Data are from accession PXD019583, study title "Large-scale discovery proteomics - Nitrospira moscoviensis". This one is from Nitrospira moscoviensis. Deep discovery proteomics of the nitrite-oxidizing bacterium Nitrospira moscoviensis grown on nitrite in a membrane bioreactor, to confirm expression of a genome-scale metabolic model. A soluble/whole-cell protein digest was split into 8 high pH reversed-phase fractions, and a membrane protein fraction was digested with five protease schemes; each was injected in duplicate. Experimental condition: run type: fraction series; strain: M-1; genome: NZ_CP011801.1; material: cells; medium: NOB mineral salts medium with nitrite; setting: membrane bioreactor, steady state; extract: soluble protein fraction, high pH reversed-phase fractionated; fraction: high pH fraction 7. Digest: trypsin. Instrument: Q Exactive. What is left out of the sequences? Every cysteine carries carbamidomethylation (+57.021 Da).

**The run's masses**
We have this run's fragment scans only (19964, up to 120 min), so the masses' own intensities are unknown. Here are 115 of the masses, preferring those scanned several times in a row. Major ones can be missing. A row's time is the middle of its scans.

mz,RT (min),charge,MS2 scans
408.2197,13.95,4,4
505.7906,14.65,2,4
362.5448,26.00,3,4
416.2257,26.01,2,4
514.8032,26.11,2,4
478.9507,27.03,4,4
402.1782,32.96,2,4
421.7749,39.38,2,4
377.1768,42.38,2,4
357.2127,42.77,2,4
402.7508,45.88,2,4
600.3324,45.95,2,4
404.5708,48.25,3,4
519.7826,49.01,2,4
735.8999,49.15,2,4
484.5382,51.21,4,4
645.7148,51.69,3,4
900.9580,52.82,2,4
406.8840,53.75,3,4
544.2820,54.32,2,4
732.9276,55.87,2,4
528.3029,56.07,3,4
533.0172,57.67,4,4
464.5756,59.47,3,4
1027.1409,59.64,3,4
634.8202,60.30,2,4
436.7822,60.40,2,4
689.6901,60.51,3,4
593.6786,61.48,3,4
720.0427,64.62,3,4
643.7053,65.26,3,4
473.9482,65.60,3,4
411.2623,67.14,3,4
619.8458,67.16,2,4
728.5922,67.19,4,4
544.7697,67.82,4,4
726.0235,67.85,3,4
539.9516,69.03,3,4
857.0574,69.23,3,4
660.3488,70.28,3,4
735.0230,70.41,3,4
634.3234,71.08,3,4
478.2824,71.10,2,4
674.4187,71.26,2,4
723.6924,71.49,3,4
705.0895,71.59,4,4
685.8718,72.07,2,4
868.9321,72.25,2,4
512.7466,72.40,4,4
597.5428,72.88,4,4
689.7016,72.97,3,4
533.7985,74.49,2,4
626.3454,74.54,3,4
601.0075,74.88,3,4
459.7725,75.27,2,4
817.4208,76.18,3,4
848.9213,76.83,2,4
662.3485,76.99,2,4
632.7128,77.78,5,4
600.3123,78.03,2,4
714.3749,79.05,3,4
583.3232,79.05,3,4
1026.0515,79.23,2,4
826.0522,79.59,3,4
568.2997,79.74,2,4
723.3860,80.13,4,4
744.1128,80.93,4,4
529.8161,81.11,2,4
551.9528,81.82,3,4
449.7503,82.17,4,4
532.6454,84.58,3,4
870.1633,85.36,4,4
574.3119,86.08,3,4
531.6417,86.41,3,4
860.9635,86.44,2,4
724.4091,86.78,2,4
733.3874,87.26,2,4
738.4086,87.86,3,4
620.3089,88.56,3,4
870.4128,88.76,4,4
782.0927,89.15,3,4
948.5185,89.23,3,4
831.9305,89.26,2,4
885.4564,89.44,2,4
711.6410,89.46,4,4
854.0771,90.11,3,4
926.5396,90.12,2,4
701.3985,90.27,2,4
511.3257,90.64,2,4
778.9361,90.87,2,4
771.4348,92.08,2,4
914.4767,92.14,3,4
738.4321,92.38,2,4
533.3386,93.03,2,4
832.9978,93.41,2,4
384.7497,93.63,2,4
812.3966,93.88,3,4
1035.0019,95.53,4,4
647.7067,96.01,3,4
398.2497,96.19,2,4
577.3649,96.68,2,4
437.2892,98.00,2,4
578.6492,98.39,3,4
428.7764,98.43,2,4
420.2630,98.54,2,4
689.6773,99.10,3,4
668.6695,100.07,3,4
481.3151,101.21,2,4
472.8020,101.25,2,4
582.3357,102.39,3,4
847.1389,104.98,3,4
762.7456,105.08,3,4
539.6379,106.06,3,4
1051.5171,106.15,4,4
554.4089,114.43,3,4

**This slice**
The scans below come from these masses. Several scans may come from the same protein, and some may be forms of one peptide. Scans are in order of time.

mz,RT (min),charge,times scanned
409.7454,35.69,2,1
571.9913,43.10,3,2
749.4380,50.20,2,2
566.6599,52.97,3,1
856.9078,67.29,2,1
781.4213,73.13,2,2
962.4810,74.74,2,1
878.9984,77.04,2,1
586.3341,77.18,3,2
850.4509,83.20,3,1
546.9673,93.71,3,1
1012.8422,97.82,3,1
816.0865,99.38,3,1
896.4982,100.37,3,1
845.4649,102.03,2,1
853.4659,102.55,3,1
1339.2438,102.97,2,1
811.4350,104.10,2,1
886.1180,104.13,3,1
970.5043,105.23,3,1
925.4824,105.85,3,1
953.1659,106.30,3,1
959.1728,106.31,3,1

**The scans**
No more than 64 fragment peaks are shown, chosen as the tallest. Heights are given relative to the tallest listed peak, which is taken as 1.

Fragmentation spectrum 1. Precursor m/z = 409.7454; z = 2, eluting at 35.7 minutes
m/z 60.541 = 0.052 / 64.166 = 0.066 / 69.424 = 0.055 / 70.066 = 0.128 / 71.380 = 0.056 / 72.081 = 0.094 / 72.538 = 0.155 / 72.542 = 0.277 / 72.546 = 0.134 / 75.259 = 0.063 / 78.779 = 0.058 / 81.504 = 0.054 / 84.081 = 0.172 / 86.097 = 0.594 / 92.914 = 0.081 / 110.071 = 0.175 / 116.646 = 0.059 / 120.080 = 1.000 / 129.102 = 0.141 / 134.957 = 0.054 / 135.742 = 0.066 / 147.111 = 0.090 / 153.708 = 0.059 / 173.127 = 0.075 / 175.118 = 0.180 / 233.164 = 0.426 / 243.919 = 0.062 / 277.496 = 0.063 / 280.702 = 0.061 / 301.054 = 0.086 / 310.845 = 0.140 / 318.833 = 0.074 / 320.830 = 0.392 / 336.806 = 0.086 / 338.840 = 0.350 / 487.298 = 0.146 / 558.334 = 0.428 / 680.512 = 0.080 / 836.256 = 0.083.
Marked peaks: no ion series assigned
Best candidate: no reliable match

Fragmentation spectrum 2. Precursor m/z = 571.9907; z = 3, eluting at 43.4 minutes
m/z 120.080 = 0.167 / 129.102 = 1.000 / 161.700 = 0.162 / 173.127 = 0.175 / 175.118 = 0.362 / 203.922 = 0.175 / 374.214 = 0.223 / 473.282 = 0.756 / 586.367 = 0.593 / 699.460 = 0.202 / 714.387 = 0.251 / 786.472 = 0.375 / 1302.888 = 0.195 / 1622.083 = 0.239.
Marked peaks: 175.118 [y1 +R], 374.214 [y3 +AQ], 473.282 [y4 +V], 586.367 [y5 +I], 699.460 [y6 +I], 786.472 [y7 +S]
Best candidate: LKPGM[+15.9949]TANVSIIVAQR (prob. 0.90)
Source protein: Putative Efflux transporter, RND family, MFP subunit, Macrolide-specific efflux protein (macA, A0A0K2G941)

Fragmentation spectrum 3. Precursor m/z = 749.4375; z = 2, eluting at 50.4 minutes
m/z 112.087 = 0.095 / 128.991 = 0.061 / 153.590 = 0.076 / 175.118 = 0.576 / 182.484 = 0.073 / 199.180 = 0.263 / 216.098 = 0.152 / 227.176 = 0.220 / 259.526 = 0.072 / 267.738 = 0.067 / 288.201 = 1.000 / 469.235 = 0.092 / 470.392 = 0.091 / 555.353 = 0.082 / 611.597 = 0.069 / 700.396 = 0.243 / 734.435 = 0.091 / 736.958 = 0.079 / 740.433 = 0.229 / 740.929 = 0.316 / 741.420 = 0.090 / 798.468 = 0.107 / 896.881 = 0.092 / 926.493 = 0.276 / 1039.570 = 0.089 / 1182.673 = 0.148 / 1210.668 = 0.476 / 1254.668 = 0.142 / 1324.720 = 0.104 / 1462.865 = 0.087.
Marked peaks: 175.118 [y1 +R], 288.201 [y2 +L], 700.396 [y6], 227.176 [b2 +LL], 555.353 [b5 +SQL], 798.468 [b7 +SR], 1210.668 [b11], 926.493 [y8-NH3], 1039.570 [y9-NH3], 1254.668 [y11-NH3], 199.180 [a2], 1182.673 [a11], 740.433 [prec-H2O^2], 740.929 [prec-NH3^2], 216.098 [int SQ], 112.087 [imm(R-NH3)]
Best candidate: LLSQLSRPVSELR (prob. 0.90)
Source protein: UDP-glucose/GDP-mannose dehydrogenase family protein (NITMOv2_3370, A0A0K2GGL3)

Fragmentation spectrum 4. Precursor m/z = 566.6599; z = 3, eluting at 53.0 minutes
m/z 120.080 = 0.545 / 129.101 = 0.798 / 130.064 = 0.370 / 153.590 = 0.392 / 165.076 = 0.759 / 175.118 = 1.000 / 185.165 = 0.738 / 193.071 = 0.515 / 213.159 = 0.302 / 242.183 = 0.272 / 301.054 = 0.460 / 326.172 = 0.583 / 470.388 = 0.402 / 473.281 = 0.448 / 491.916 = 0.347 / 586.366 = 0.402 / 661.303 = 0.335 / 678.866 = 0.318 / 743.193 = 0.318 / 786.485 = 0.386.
Against scan 2, the neutral mass is about 15.99 Da lighter. Shared peaks include scan 2's y1, y4, y5 and y7.
Marked peaks: 175.118 [y1 +R], 473.281 [y4 +VAQ], 586.366 [y5 +I], 786.485 [y7 +SI], 242.183 [b2 +LK]
Best candidate: LKPGMTANVSIIVAQR (prob. 0.90)
Source protein: Putative Efflux transporter, RND family, MFP subunit, Macrolide-specific efflux protein (macA, A0A0K2G941)

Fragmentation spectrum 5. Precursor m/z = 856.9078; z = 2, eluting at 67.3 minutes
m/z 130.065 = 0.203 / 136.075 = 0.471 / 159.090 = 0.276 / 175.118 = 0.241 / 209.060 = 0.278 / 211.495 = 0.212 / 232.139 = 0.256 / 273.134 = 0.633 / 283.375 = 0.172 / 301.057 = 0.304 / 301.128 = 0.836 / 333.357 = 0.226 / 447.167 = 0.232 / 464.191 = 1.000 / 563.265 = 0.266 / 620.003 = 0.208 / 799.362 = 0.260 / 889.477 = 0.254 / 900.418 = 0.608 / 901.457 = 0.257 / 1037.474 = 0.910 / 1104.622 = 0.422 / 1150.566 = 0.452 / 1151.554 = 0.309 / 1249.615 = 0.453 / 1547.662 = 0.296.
Marked peaks: 175.118 [y1 +R], 232.139 [y2 +G], 799.362 [y7], 900.418 [y8 +T], 1037.474 [y9 +H], 1150.566 [y10 +I], 1249.615 [y11 +V], 301.128 [b2 +NW], 464.191 [b3 +Y], 563.265 [b4 +V], 447.167 [b3-NH3], 273.134 [a2], 136.075 [imm(Y)], 159.090 [imm(W)]
Best candidate: NWYVIHTYAGFEGR (prob. 0.99)
Source protein: Transcription termination/antitermination protein NusG (nusG, A0A0K2G9J3)

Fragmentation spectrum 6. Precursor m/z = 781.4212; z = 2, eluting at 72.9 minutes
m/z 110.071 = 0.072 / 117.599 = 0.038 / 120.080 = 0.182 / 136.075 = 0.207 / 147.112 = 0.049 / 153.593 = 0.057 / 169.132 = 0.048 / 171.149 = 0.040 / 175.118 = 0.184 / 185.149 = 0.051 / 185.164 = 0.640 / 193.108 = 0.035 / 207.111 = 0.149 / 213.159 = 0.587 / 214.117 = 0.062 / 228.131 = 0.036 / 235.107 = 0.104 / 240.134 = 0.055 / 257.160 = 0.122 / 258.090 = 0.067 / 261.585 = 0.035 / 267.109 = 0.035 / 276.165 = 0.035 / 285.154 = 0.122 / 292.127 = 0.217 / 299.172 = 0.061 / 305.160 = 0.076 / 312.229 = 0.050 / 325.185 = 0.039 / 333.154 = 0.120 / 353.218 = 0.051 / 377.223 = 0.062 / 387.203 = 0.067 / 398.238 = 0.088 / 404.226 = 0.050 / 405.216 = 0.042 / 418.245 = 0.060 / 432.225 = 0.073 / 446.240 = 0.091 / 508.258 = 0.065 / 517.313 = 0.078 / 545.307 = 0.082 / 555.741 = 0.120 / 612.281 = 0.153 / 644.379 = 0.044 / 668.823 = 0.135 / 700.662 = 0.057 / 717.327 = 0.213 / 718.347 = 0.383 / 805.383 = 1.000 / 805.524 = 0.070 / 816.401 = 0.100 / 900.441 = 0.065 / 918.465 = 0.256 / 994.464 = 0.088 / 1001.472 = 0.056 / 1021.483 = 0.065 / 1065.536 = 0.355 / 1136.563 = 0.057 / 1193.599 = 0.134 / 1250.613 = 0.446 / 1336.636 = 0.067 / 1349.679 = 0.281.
Marked peaks: 175.118 [y1 +R], 276.165 [y2 +T], 508.258 [y4 +TM], 805.383 [y7 +PAE], 918.465 [y8 +L], 1065.536 [y9 +F], 1136.563 [y10 +A], 1193.599 [y11 +G], 1250.613 [y12 +G], 1349.679 [y13 +V], 213.159 [b2 +IV], 312.229 [b3 +V], 644.379 [b7], 185.164 [a2], 214.117 [int VGG], 285.154 [int VGGA], 333.154 [int GGAF], 120.080 [imm(F)]
Best candidate: IVVGGAFLPAETMTR (prob. 0.99)
Source protein: KOW domain-containing protein (NITMOv2_3301, A0A0K2GFR2)

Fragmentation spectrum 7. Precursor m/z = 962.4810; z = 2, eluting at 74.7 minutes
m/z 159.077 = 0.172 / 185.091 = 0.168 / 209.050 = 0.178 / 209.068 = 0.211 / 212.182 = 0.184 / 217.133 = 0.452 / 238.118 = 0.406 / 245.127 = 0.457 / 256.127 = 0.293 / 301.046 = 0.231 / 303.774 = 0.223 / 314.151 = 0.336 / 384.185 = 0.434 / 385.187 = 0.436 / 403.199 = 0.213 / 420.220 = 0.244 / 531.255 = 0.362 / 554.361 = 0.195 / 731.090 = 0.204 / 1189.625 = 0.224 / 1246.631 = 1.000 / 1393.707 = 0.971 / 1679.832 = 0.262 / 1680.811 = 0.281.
Marked peaks: 1189.625 [y11], 1246.631 [y12 +G], 1393.707 [y13 +F], 1679.832 [y16 +SAQ], 245.127 [b2 +FP], 403.199 [b4 +SA], 531.255 [b5 +Q], 159.077 [y2-H2O], 314.151 [b3-H2O], 385.187 [b4-H2O], 217.133 [a2], 185.091 [int PS], 238.118 [int PSA-H2O], 256.127 [int PSA], 384.185 [int PSAQ]
Best candidate: FPSAQFGTMEVRPVTVAS (prob. 0.90)
Source protein: YCII-related domain-containing protein (NITMOv2_0940, A0A0K2G928)

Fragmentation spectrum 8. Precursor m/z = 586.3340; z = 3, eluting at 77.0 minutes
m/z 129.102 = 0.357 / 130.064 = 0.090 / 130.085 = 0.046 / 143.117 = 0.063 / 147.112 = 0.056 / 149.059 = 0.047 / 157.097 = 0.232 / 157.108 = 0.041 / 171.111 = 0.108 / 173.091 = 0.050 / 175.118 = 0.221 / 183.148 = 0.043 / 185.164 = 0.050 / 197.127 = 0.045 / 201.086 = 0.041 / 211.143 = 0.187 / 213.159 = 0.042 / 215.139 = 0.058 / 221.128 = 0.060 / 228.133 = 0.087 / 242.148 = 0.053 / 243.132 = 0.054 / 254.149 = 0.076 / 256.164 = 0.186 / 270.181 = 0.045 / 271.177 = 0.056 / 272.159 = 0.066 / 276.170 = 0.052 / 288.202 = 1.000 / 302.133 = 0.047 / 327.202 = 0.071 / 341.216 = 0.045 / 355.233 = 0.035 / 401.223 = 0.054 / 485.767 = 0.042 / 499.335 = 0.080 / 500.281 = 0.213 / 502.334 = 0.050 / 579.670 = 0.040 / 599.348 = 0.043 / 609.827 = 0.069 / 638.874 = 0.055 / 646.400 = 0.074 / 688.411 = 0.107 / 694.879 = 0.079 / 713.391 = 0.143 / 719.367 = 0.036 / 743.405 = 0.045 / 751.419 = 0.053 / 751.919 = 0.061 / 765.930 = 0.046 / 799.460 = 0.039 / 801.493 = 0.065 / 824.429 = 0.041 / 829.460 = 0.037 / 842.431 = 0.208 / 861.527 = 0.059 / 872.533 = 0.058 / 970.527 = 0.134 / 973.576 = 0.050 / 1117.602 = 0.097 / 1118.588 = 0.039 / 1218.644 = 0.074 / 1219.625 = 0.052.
Marked peaks: 175.118 [y1 +R], 288.202 [y2 +L], 500.281 [y4 +PD], 599.348 [y5 +V], 713.391 [y6 +N], 842.431 [y7 +E], 970.527 [y8 +K], 485.767 [y8^2], 1117.602 [y9 +F], 1218.644 [y10 +T], 609.827 [y10^2], 694.879 [y12^2 +GL], 751.419 [y13^2 +L], 829.460 [y15^2 +GV], 157.097 [b2 +VG], 256.164 [b3 +V], 157.108 [y1-H2O], 271.177 [y2-NH3], 824.429 [y7-H2O], 129.102 [a2], 143.117 [int LG-CO], 171.111 [int LG], 185.164 [int VL-CO], 197.127 [int VP], 213.159 [int VL], 215.139 [int LT], 254.149 [int GLT-H2O], 270.181 [int GVL], 272.159 [int GLT], 276.170 [int FK], 327.202 [int GVLG], 751.919 [y13^2 13C]
Best candidate: VGVLGLTFKENVPDLR (prob. 0.99)
Source protein: UDP-glucose/GDP-mannose dehydrogenase family protein (NITMOv2_3370, A0A0K2GGL3)

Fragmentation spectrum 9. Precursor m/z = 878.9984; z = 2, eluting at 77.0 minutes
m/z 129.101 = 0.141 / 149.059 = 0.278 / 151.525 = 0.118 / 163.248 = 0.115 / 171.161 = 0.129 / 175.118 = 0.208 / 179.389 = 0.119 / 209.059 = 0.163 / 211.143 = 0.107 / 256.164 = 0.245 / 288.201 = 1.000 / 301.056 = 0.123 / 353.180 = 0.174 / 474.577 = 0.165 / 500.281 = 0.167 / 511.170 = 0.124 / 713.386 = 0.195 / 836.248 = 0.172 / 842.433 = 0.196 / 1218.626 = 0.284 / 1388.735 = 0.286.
The same neutral mass as scan 8, in a different charge state and at about the same time. Recurring here: that scan's b3, y1, y2, y4, y6, y7 and y10.
Marked peaks: 175.118 [y1 +R], 288.201 [y2 +L], 500.281 [y4 +PD], 713.386 [y6 +NV], 842.433 [y7 +E], 1218.626 [y10 +TFK], 1388.735 [y12 +GL], 256.164 [b3 +VGV], 129.101 [a2]
Best candidate: VGVLGLTFKENVPDLR (prob. 0.99)
Source protein: UDP-glucose/GDP-mannose dehydrogenase family protein (NITMOv2_3370, A0A0K2GGL3)

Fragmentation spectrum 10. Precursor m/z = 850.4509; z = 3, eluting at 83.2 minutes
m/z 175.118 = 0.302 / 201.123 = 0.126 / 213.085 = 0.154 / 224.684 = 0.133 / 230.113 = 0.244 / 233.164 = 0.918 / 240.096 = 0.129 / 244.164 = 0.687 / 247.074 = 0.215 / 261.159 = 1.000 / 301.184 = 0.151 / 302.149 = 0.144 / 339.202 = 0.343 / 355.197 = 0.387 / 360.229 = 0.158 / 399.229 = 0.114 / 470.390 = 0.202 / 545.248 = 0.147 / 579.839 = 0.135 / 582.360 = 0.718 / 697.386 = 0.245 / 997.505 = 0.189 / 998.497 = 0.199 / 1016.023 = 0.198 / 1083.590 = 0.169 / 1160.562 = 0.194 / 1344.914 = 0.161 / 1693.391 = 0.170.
Marked peaks: 244.164 [y2 +PK], 582.360 [y5 +PLQ], 697.386 [y6 +D], 997.505 [y9 +DNA], 1160.562 [y10 +Y], 261.159 [b2 +LF], 360.229 [b3 +V], 355.197 [y3-NH3], 233.164 [a2], 201.123 [int VT], 213.085 [int DP], 301.184 [int TAK], 302.149 [int PGF], 339.202 [int PLQ]
Best candidate: LFVTTAKPGFVNLYDNADPLQPK at M+1 (prob. 0.90)
Source protein: YncE family protein (NITMOv2_1877, A0A0K2GCH2)

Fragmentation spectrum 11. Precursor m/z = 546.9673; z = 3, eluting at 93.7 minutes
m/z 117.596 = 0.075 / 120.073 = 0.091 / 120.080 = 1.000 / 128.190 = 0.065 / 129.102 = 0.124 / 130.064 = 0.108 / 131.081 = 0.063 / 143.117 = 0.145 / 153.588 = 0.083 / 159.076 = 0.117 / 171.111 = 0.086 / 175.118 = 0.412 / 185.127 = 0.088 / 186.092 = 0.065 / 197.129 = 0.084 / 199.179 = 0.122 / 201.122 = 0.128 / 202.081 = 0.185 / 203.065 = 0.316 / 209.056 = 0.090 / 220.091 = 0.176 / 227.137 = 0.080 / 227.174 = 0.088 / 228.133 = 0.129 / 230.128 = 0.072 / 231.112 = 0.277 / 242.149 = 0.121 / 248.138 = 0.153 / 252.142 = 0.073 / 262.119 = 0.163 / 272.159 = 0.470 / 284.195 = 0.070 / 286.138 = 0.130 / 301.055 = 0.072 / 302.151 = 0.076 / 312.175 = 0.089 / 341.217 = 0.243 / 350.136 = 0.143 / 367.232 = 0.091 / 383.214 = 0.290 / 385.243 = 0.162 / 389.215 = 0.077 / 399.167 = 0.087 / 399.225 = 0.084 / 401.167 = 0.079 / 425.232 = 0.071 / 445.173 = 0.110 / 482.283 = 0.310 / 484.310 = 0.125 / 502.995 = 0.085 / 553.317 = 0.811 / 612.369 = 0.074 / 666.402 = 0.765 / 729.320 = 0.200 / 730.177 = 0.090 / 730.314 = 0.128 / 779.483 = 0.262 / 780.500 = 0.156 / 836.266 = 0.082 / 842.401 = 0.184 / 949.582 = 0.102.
Marked peaks: 175.118 [y1 +R], 312.175 [y2 +H], 383.214 [y3 +A], 482.283 [y4 +V], 553.317 [y5 +A], 666.402 [y6 +L], 779.483 [y7 +I], 949.582 [y9 +GL], 445.173 [b4-NH3], 729.320 [b7-H2O], 842.401 [b8-H2O], 248.138 [a2], 143.117 [int GL-CO], 171.111 [int GL], 185.127 [int LA], 199.179 [int LI-CO], 227.174 [int LI], 242.149 [int AVA], 284.195 [int GLI], 286.138 [int LDG], 399.225 [int LDGL], 401.167 [int DLDG], 120.080 [imm(F)]
Best candidate: QFADLDGLILAVAHR (prob. 0.99)
Source protein: UDP-glucose/GDP-mannose dehydrogenase family protein (NITMOv2_3370, A0A0K2GGL3)
Likely co-fragmented peptide: TGILVQIFNS [z=2] - 159.076 [b2], 220.091 [y2], 272.159 [b3], 385.243 [b4], 484.310 [b5], 612.369 [b6]

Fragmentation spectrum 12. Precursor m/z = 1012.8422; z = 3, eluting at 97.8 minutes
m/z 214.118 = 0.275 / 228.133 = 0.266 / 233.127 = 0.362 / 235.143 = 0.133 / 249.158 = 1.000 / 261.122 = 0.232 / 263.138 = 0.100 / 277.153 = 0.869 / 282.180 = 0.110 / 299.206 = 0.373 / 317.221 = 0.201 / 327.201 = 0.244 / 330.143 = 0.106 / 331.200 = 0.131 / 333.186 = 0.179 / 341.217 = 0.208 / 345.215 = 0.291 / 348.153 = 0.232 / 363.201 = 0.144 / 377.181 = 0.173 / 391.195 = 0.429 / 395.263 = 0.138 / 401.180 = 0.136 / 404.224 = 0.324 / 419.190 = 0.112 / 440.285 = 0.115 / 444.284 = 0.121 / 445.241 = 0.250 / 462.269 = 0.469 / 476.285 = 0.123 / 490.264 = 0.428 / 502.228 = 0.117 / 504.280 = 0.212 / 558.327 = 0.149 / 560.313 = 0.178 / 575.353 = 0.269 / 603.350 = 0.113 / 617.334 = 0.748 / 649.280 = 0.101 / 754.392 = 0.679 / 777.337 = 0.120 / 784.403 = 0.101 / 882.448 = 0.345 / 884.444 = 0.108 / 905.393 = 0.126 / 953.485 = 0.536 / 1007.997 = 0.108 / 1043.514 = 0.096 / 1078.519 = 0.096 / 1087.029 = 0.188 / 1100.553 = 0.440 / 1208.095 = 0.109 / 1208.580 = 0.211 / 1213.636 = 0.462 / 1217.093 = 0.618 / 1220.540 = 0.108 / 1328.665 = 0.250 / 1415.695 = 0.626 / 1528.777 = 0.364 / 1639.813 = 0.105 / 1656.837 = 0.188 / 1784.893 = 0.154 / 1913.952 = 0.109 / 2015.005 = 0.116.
Marked peaks: no ion series assigned
Best candidate: not identified

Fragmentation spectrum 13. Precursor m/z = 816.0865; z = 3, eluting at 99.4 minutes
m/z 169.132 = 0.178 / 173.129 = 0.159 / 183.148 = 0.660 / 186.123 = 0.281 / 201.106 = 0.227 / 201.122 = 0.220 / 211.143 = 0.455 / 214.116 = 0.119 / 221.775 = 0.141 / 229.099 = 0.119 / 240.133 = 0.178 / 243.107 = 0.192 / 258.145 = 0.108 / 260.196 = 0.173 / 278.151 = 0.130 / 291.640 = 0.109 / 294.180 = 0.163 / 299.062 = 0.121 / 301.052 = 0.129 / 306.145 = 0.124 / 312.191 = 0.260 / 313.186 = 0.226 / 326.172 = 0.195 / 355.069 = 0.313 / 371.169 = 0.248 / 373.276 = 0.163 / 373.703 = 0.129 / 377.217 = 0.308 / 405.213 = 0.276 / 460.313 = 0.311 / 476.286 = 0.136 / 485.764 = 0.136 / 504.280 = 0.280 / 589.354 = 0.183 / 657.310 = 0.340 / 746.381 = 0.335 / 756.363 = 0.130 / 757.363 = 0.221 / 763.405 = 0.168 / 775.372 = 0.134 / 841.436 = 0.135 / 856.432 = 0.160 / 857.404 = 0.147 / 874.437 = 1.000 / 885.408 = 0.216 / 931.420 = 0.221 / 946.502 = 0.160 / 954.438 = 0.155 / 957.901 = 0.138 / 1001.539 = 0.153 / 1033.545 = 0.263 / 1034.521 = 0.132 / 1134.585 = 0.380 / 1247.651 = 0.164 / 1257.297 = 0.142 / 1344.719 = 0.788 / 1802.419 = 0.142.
Marked peaks: 260.196 [y2 +LK], 373.276 [y3 +L], 460.313 [y4 +S], 589.354 [y5 +E], 946.502 [y8 +EEV], 1033.545 [y9 +S], 1134.585 [y10 +T], 1344.719 [y12 +PL], 201.122 [b2 +VT], 258.145 [b3 +G], 405.213 [b4 +F], 504.280 [b5 +V], 746.381 [b9], 874.437 [b10 +Q], 240.133 [b3-H2O], 856.432 [b10-H2O], 857.404 [b10-NH3], 173.129 [a2], 377.217 [a4], 476.286 [a5], 183.148 [int PL-CO], 201.106 [int PM-CO], 211.143 [int PL], 214.116 [int VGG], 229.099 [int PM], 243.107 [int GGGA], 294.180 [int PLT-H2O], 306.145 [int TGF], 312.191 [int PLT], 657.310 [int PLTSEE]
Best candidate: VTGFVGGGAQPMPLTSEEVESLLK (prob. 0.99)
Source protein: Transcription termination/antitermination protein NusG (nusG, A0A0K2G9J3)

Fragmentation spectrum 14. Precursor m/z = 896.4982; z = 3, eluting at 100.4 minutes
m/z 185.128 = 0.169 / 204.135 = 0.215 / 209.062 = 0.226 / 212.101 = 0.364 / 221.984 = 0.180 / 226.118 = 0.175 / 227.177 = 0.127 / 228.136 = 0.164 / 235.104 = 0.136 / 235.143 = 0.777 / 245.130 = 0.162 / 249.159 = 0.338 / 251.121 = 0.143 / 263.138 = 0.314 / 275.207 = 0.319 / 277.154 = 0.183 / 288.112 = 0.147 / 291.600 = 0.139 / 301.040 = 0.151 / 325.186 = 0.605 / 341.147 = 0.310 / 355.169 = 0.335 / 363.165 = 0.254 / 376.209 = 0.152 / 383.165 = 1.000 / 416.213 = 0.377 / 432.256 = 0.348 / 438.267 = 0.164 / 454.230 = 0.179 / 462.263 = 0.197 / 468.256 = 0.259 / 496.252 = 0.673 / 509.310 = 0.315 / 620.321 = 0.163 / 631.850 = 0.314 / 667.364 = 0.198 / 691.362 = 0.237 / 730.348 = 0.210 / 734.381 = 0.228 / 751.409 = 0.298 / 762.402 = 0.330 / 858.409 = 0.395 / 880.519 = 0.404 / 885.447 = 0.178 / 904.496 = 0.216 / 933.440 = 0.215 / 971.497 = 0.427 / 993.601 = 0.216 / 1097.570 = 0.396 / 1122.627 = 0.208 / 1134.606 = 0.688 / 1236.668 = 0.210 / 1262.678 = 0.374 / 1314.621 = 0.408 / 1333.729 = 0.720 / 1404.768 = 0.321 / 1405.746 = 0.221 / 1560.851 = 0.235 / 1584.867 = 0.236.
Marked peaks: 275.207 [y2 +KK], 880.519 [y7], 993.601 [y8 +I], 1122.627 [y9 +E], 1236.668 [y10 +N], 1333.729 [y11 +P], 667.364 [y11^2], 1404.768 [y12 +A], 1560.851 [y14 +GV], 263.138 [b2 +VY], 432.256 [y7-NH3^2], 245.130 [b2-H2O], 235.143 [a2], 325.186 [int PLN], 341.147 [int PNE], 438.267 [int PLNL], 454.230 [int PNEI], 509.310 [int PLNLA]
Best candidate: VYPLNLANQLGVAPNEITEYLVKK at M+1 (prob. 0.85); or none of these (prob. 0.15)
Source protein: KOW domain-containing protein (NITMOv2_3301, A0A0K2GFR2)

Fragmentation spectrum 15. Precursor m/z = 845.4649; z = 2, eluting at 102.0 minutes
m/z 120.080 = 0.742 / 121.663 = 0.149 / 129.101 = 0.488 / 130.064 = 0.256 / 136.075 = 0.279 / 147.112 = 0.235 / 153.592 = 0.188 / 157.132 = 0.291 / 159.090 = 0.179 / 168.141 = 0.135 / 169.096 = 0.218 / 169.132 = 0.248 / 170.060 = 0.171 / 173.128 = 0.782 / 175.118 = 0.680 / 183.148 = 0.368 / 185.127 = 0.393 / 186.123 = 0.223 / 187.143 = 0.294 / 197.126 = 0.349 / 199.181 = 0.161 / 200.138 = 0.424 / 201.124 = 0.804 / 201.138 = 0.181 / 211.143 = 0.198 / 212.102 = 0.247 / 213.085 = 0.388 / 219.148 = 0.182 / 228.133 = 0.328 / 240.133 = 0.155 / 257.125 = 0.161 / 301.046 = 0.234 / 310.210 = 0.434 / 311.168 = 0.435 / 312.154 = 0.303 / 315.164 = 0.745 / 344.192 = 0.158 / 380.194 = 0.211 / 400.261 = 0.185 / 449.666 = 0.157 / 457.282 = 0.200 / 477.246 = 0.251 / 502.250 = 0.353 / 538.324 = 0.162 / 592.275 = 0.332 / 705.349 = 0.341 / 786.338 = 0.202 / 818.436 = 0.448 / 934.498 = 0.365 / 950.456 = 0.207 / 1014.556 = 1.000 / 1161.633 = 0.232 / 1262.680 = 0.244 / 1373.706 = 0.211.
Marked peaks: 147.112 [y1 +K], 477.246 [y4 +SWG], 592.275 [y5 +D], 705.349 [y6 +I], 818.436 [y7 +L], 1014.556 [y9 +PV], 1161.633 [y10 +F], 1262.680 [y11 +T], 201.124 [b2 +SL], 315.164 [b3 +N], 129.101 [y1-H2O], 186.123 [y2-H2O], 173.128 [a2], 310.210 [int PVL], 457.282 [int FPVL], 538.324 [int PVLID], 120.080 [imm(F)], 159.090 [imm(W)]
Best candidate: SLNLTFPVLIDSWGK (prob. 0.99)
Source protein: Thiol-disulfide oxidoreductase ResA (resA, A0A0K2G859)

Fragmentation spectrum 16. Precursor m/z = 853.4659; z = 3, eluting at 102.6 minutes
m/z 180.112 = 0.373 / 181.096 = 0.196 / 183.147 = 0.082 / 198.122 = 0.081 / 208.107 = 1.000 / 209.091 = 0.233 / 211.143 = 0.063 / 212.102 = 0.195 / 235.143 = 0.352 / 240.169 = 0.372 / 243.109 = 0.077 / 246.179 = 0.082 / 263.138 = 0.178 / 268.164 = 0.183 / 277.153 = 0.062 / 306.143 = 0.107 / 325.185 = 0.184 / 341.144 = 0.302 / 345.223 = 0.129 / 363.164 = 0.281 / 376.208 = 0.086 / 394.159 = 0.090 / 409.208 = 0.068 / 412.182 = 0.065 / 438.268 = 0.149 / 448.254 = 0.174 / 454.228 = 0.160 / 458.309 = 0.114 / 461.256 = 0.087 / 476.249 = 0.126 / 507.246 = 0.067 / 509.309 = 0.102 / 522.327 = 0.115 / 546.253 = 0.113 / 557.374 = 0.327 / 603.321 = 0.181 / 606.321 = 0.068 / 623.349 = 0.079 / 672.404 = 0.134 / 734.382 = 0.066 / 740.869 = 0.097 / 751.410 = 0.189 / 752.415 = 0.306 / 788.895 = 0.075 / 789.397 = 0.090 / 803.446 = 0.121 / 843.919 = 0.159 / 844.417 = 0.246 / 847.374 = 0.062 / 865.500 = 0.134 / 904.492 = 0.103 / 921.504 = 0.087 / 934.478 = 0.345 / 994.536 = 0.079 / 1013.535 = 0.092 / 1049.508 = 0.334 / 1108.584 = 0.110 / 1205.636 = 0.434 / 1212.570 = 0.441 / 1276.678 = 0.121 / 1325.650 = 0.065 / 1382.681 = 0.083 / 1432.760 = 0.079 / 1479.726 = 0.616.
Marked peaks: 246.179 [y2 +VK], 522.327 [y4 +YL], 752.415 [y6 +TE], 865.500 [y7 +I], 994.536 [y8 +E], 1108.584 [y9 +N], 1205.636 [y10 +P], 603.321 [y10^2], 1276.678 [y11 +A], 1432.760 [y13 +GV], 263.138 [b2 +VY], 1013.535 [b9], 235.143 [a2]
Best candidate: VYPLNLANQLGVAPNEITEYLVK (prob. 0.99)
Source protein: KOW domain-containing protein (NITMOv2_3301, A0A0K2GFR2)
Likely co-fragmented peptide: QPPGLYDMMDVLGLR [z=2] - 345.223 [y3], 458.309 [y4], 557.374 [y5], 672.404 [y6], 803.446 [y7], 934.478 [y8], 1049.508 [y9], 1212.570 [y10], 1325.650 [y11], 1382.681 [y12], 1479.726 [y13]

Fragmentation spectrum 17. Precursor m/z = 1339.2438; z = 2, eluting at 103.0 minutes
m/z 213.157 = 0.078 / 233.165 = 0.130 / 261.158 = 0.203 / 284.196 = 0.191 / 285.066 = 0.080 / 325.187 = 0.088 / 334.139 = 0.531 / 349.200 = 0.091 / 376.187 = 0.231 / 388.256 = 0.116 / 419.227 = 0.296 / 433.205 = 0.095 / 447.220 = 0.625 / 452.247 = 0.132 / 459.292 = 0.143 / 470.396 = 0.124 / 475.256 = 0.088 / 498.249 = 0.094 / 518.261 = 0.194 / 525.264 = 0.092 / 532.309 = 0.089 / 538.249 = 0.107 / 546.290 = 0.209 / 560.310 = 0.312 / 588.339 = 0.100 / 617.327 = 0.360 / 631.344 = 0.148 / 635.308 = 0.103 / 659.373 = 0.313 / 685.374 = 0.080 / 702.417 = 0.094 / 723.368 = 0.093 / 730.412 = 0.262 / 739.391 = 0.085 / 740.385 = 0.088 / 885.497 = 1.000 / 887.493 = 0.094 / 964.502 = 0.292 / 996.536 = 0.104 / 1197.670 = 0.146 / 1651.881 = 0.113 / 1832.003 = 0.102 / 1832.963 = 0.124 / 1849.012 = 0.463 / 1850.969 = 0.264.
Marked peaks: 388.256 [y3 +LQK], 459.292 [y4 +A], 885.497 [y8], 1197.670 [y11 +ALQ], 1849.012 [y17], 334.139 [b3 +ADF], 447.220 [b4 +I], 560.310 [b5 +I], 659.373 [b6 +V], 730.412 [b7 +A], 996.536 [y9-NH3], 1832.003 [y17-NH3], 419.227 [a4], 532.309 [a5], 702.417 [a7], 233.165 [int FI-CO], 261.158 [int FI], 284.196 [int IVA], 325.187 [int PIN], 376.187 [int DFI], 525.264 [int PINEA]
Best candidate: ADFIIVAVPTPINEALQPDLTALQK (prob. 0.90)
Source protein: UDP-glucose/GDP-mannose dehydrogenase family protein (NITMOv2_3370, A0A0K2GGL3)

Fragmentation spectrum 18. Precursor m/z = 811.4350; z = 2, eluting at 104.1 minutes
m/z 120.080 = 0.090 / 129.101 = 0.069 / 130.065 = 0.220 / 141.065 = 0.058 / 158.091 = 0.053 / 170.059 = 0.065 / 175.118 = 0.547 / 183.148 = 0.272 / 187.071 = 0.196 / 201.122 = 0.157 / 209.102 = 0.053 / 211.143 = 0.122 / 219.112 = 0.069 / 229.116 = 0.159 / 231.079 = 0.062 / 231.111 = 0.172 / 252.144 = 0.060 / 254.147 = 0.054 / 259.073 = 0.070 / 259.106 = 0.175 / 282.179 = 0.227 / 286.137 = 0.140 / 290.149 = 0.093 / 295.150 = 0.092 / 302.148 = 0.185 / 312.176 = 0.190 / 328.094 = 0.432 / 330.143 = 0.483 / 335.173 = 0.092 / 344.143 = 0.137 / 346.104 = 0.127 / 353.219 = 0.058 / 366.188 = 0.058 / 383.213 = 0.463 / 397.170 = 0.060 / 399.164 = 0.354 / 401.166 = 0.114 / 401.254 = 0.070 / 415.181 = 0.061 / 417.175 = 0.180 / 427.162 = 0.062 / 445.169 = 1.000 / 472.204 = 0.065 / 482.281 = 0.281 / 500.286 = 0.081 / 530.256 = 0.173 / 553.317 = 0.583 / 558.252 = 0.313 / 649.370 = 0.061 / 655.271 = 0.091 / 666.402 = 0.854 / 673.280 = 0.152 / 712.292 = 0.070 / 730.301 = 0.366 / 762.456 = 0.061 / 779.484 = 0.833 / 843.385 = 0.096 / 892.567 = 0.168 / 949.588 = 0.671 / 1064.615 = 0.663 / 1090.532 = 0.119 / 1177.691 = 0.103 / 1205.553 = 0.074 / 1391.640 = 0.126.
Against scan 11, this peptide measures about 17.02 Da lighter. Recurring here: scan 11's y1, y2, y3, y4, y5, y6, y7 and y9.
Marked peaks: 175.118 [y1 +R], 312.176 [y2 +H], 383.213 [y3 +A], 482.281 [y4 +V], 553.317 [y5 +A], 666.402 [y6 +L], 779.484 [y7 +I], 892.567 [y8 +L], 949.588 [y9 +G], 1064.615 [y10 +D], 1177.691 [y11 +L], 259.106 [b2 +[-17.0265]-QF], 330.143 [b3 +A], 445.169 [b4 +D], 558.252 [b5 +L], 673.280 [b6 +D], 730.301 [b7 +G], 843.385 [b8 +L], 158.091 [y1-NH3], 295.150 [y2-NH3], 366.188 [y3-NH3], 649.370 [y6-NH3], 762.456 [y7-NH3], 427.162 [b4-H2O], 655.271 [b6-H2O], 712.292 [b7-H2O], 231.111 [a2], 302.148 [a3], 417.175 [a4], 530.256 [a5], 187.071 [int AD], 201.122 [int DL-CO], 209.102 [int AH], 219.112 [int FA], 229.116 [int DL], 286.137 [int LDG], 344.143 [int DLD], 401.166 [int DLDG], 415.181 [int ADLD], 120.080 [imm(F)]
Best candidate: [-17.0265]-QFADLDGLILAVAHR (prob. 0.99)
Source protein: UDP-glucose/GDP-mannose dehydrogenase family protein (NITMOv2_3370, A0A0K2GGL3)

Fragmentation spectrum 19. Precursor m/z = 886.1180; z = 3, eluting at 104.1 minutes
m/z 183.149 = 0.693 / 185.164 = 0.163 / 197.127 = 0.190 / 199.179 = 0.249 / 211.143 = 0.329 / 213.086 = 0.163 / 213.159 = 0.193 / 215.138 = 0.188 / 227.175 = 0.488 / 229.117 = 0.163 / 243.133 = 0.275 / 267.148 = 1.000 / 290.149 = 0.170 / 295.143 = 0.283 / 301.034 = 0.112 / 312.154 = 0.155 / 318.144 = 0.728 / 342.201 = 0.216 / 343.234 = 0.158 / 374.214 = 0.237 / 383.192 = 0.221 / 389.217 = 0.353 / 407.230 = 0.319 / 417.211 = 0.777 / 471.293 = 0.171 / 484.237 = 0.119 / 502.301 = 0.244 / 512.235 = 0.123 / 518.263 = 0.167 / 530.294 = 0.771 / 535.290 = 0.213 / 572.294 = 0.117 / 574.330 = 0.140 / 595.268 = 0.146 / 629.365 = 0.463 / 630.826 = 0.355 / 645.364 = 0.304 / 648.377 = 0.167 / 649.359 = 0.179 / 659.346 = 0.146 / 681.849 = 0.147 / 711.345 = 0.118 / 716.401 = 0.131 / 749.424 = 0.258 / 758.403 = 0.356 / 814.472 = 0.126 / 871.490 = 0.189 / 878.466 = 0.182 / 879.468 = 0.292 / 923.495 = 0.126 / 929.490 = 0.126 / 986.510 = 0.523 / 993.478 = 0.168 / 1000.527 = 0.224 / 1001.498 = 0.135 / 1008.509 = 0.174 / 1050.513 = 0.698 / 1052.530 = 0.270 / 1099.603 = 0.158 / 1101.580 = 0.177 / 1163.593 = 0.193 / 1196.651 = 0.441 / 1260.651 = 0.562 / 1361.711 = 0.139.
Marked peaks: 407.230 [y3 +M[+15.9949]IK], 535.290 [y4 +Q], 648.377 [y5 +L], 749.424 [y6 +T], 878.466 [y7 +E], 993.478 [y8 +D], 1050.513 [y9 +G], 1163.593 [y10 +L], 1260.651 [y11 +P], 630.826 [y11^2], 1361.711 [y12 +T], 295.143 [b2 +FF], 711.345 [b6], 923.495 [b8 +LV], 1052.530 [b9 +E], 343.234 [y3-CH4SO], 389.217 [y3-H2O], 471.293 [y4-CH4SO], 518.263 [y4-NH3], 929.490 [y8-CH4SO], 986.510 [y9-CH4SO], 1196.651 [y11-CH4SO], 267.148 [a2], 318.144 [int PGY], 342.201 [int LVE], 383.192 [int PLGD], 417.211 [int PGYV], 512.235 [int PLGDE], 530.294 [int PGYVL], 629.365 [int PGYVLV], 879.468 [y7 13C]
Best candidate: FFPGYVLVELETPLGDETLQM[+15.9949]IK at M+1 (prob. 0.99)
Source protein: Transcription termination/antitermination protein NusG (nusG, A0A0K2G9J3)

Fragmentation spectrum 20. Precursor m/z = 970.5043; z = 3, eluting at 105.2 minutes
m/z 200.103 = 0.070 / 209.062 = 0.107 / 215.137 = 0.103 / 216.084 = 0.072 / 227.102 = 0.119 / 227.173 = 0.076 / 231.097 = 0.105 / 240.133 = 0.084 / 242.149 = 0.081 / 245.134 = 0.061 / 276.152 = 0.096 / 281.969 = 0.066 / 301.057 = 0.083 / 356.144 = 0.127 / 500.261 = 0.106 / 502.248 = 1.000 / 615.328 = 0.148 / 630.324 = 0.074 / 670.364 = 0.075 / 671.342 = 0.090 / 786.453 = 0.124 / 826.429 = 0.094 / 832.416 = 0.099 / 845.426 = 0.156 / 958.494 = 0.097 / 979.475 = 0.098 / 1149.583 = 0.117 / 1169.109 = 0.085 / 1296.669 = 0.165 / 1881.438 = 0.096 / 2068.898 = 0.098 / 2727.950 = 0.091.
Marked peaks: 832.416 [y8], 979.475 [y9 +F], 1149.583 [y11 +GL], 1296.669 [y12 +F], 227.173 [b2 +LL], 826.429 [b9]
Best candidate: LLAEGAEAALLSGSGATVFGLFADEATAVR at M+2 (prob. 0.60); or none of these (prob. 0.40)
Source protein: 4-diphosphocytidyl-2-C-methyl-D-erythritol kinase (ispE, A0A0K2G7X7), if the peptide is right

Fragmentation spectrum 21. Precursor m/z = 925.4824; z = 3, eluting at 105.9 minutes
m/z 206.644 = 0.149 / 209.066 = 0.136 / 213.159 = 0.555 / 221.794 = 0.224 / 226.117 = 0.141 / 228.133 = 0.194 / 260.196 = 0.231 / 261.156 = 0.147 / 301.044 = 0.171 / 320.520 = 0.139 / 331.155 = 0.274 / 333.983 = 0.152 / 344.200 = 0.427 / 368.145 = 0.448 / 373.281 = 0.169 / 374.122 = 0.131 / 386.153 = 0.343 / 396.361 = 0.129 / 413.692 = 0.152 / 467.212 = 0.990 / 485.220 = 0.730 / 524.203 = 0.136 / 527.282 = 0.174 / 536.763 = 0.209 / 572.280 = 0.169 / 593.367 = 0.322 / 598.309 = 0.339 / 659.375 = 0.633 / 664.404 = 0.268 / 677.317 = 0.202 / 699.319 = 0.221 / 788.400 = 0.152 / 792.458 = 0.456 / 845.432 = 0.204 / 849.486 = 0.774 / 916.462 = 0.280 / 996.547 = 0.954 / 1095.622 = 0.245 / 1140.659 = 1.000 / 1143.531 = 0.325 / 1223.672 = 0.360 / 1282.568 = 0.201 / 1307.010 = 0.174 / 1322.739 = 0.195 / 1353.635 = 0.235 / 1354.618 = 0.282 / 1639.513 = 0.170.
Marked peaks: 260.196 [y2 +LK], 373.281 [y3 +L], 593.367 [y5 +GY], 664.404 [y6 +A], 792.458 [y8 +GA], 849.486 [y9 +G], 996.547 [y10 +F], 1095.622 [y11 +V], 1223.672 [y13 +GA], 1322.739 [y14 +V], 213.159 [b2 +VL], 344.200 [b3 +M], 1282.568 [b11], 1353.635 [b12 +A], 228.133 [int VGA], 374.122 [int DEE]
Best candidate: VLMLTSYTDEEAVVGAVFGGAAGYLLK (prob. 0.99)
Source protein: Transcriptional regulatory protein DevR (DosR) (devR, A0A0K2GH63)

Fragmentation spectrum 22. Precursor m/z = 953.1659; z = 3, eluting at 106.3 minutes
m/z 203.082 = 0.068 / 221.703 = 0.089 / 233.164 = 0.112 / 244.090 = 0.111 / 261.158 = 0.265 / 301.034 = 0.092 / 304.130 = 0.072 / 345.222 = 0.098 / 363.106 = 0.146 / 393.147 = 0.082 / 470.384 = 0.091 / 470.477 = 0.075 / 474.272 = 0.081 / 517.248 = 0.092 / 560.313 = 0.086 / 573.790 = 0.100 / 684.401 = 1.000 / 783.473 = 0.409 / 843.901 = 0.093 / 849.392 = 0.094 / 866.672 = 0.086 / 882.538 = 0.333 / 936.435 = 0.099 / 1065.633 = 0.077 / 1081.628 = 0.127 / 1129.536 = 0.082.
Marked peaks: 345.222 [y3 +GLR], 474.272 [y4 +E], 684.401 [y6 +PL], 783.473 [y7 +V], 882.538 [y8 +V], 1081.628 [y10 +QA], 261.158 [b2 +LF], 560.313 [b5 +VEA], 936.435 [b8 +FDN], 1129.536 [b10-NH3], 233.164 [a2], 203.082 [int AM], 244.090 [int DQ]
Best candidate: LFVEAFDNPLLAAMEDQAVVPLEGLR (prob. 0.90)
Source protein: Hydrogenase maturation protein (hypE, A0A088NNR9)

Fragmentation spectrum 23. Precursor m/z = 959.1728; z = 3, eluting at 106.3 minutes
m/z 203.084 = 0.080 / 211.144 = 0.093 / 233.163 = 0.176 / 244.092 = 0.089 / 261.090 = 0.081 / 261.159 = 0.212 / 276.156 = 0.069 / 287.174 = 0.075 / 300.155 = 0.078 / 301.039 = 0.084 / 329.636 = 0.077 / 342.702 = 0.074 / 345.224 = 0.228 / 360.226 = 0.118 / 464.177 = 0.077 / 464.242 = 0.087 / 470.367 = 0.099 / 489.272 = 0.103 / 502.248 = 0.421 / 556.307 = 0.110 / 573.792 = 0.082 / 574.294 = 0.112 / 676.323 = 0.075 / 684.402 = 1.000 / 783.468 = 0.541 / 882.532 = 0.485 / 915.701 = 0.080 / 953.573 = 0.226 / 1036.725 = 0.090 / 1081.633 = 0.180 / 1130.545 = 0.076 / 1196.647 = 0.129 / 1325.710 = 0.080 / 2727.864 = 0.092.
Marked peaks: 345.224 [y3 +GLR], 684.402 [y6 +PLE], 342.702 [y6^2], 783.468 [y7 +V], 882.532 [y8 +V], 953.573 [y9 +A], 1081.633 [y10 +Q], 1196.647 [y11 +D], 1325.710 [y12 +E], 261.159 [b2 +LF], 360.226 [b3 +V], 489.272 [b4 +E], 233.163 [a2], 211.144 [int PL], 244.092 [int DQ], 300.155 [int VEA]
Best candidate: LFVEAFDNPLLAAM[+15.9949]EDQAVVPLEGLR at M+2 (prob. 0.85); or none of these (prob. 0.15)
Source protein: Hydrogenase maturation protein (hypE, A0A088NNR9)

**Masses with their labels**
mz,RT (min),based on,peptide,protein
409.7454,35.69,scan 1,not assigned,-
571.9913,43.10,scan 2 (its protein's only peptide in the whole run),LKPGM[+15.9949]TANVSIIVAQR,macA (rests on one peptide)
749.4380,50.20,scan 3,LLSQLSRPVSELR,UDP-glucose/GDP-mannose dehydrogenase family protein (A0A0K2GGL3)
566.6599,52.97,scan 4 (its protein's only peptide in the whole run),LKPGMTANVSIIVAQR,macA (rests on one peptide)
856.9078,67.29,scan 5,NWYVIHTYAGFEGR,nusG
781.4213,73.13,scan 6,IVVGGAFLPAETMTR,KOW domain-containing protein (A0A0K2GFR2)
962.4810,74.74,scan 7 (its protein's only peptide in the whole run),FPSAQFGTMEVRPVTVAS,YCII-related domain-containing protein (A0A0K2G928) (rests on one peptide)
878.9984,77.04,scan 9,VGVLGLTFKENVPDLR,UDP-glucose/GDP-mannose dehydrogenase family protein (A0A0K2GGL3)
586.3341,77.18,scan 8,VGVLGLTFKENVPDLR,UDP-glucose/GDP-mannose dehydrogenase family protein (A0A0K2GGL3)
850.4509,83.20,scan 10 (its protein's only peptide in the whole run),LFVTTAKPGFVNLYDNADPLQPK at M+1,YncE family protein (A0A0K2GCH2) (rests on one peptide)
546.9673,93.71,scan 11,QFADLDGLILAVAHR,UDP-glucose/GDP-mannose dehydrogenase family protein (A0A0K2GGL3)
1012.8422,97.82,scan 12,not assigned,-
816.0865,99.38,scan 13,VTGFVGGGAQPMPLTSEEVESLLK,nusG
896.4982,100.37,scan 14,VYPLNLANQLGVAPNEITEYLVKK at M+1,KOW domain-containing protein (A0A0K2GFR2)
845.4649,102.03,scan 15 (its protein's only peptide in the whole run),SLNLTFPVLIDSWGK,resA (rests on one peptide)
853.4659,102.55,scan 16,VYPLNLANQLGVAPNEITEYLVK,KOW domain-containing protein (A0A0K2GFR2)
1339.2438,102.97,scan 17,ADFIIVAVPTPINEALQPDLTALQK,UDP-glucose/GDP-mannose dehydrogenase family protein (A0A0K2GGL3)
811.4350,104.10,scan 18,[-17.0265]-QFADLDGLILAVAHR,UDP-glucose/GDP-mannose dehydrogenase family protein (A0A0K2GGL3)
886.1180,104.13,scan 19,FFPGYVLVELETPLGDETLQM[+15.9949]IK at M+1,nusG
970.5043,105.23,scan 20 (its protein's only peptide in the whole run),LLAEGAEAALLSGSGATVFGLFADEATAVR at M+2 (uncertain),"ispE, if the peptide is right (rests on one peptide)"
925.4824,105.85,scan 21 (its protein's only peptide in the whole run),VLMLTSYTDEEAVVGAVFGGAAGYLLK,devR (rests on one peptide)
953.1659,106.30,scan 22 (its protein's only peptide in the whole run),LFVEAFDNPLLAAMEDQAVVPLEGLR,hypE (rests on one peptide)
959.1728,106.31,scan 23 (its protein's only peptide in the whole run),LFVEAFDNPLLAAM[+15.9949]EDQAVVPLEGLR at M+2,hypE (rests on one peptide)

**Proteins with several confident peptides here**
- Scans 3, 8, 9, 11, 17 and 18: 4 peptides of UDP-glucose/GDP-mannose dehydrogenase family protein (NITMOv2_3370, A0A0K2GGL3). These scans cover residues 76-100, 303-331 and 374-388 of its 431 residues.
- Scans 5, 13 and 19: 3 peptides of Transcription termination/antitermination protein NusG (nusG, A0A0K2G9J3). These scans cover residues 4-17, 60-82 and 87-110 of its 178 residues.
- Scans 6, 14 and 16: 3 peptides of KOW domain-containing protein (NITMOv2_3301, A0A0K2GFR2). These scans cover residues 52-75 and 193-207 of its 375 residues.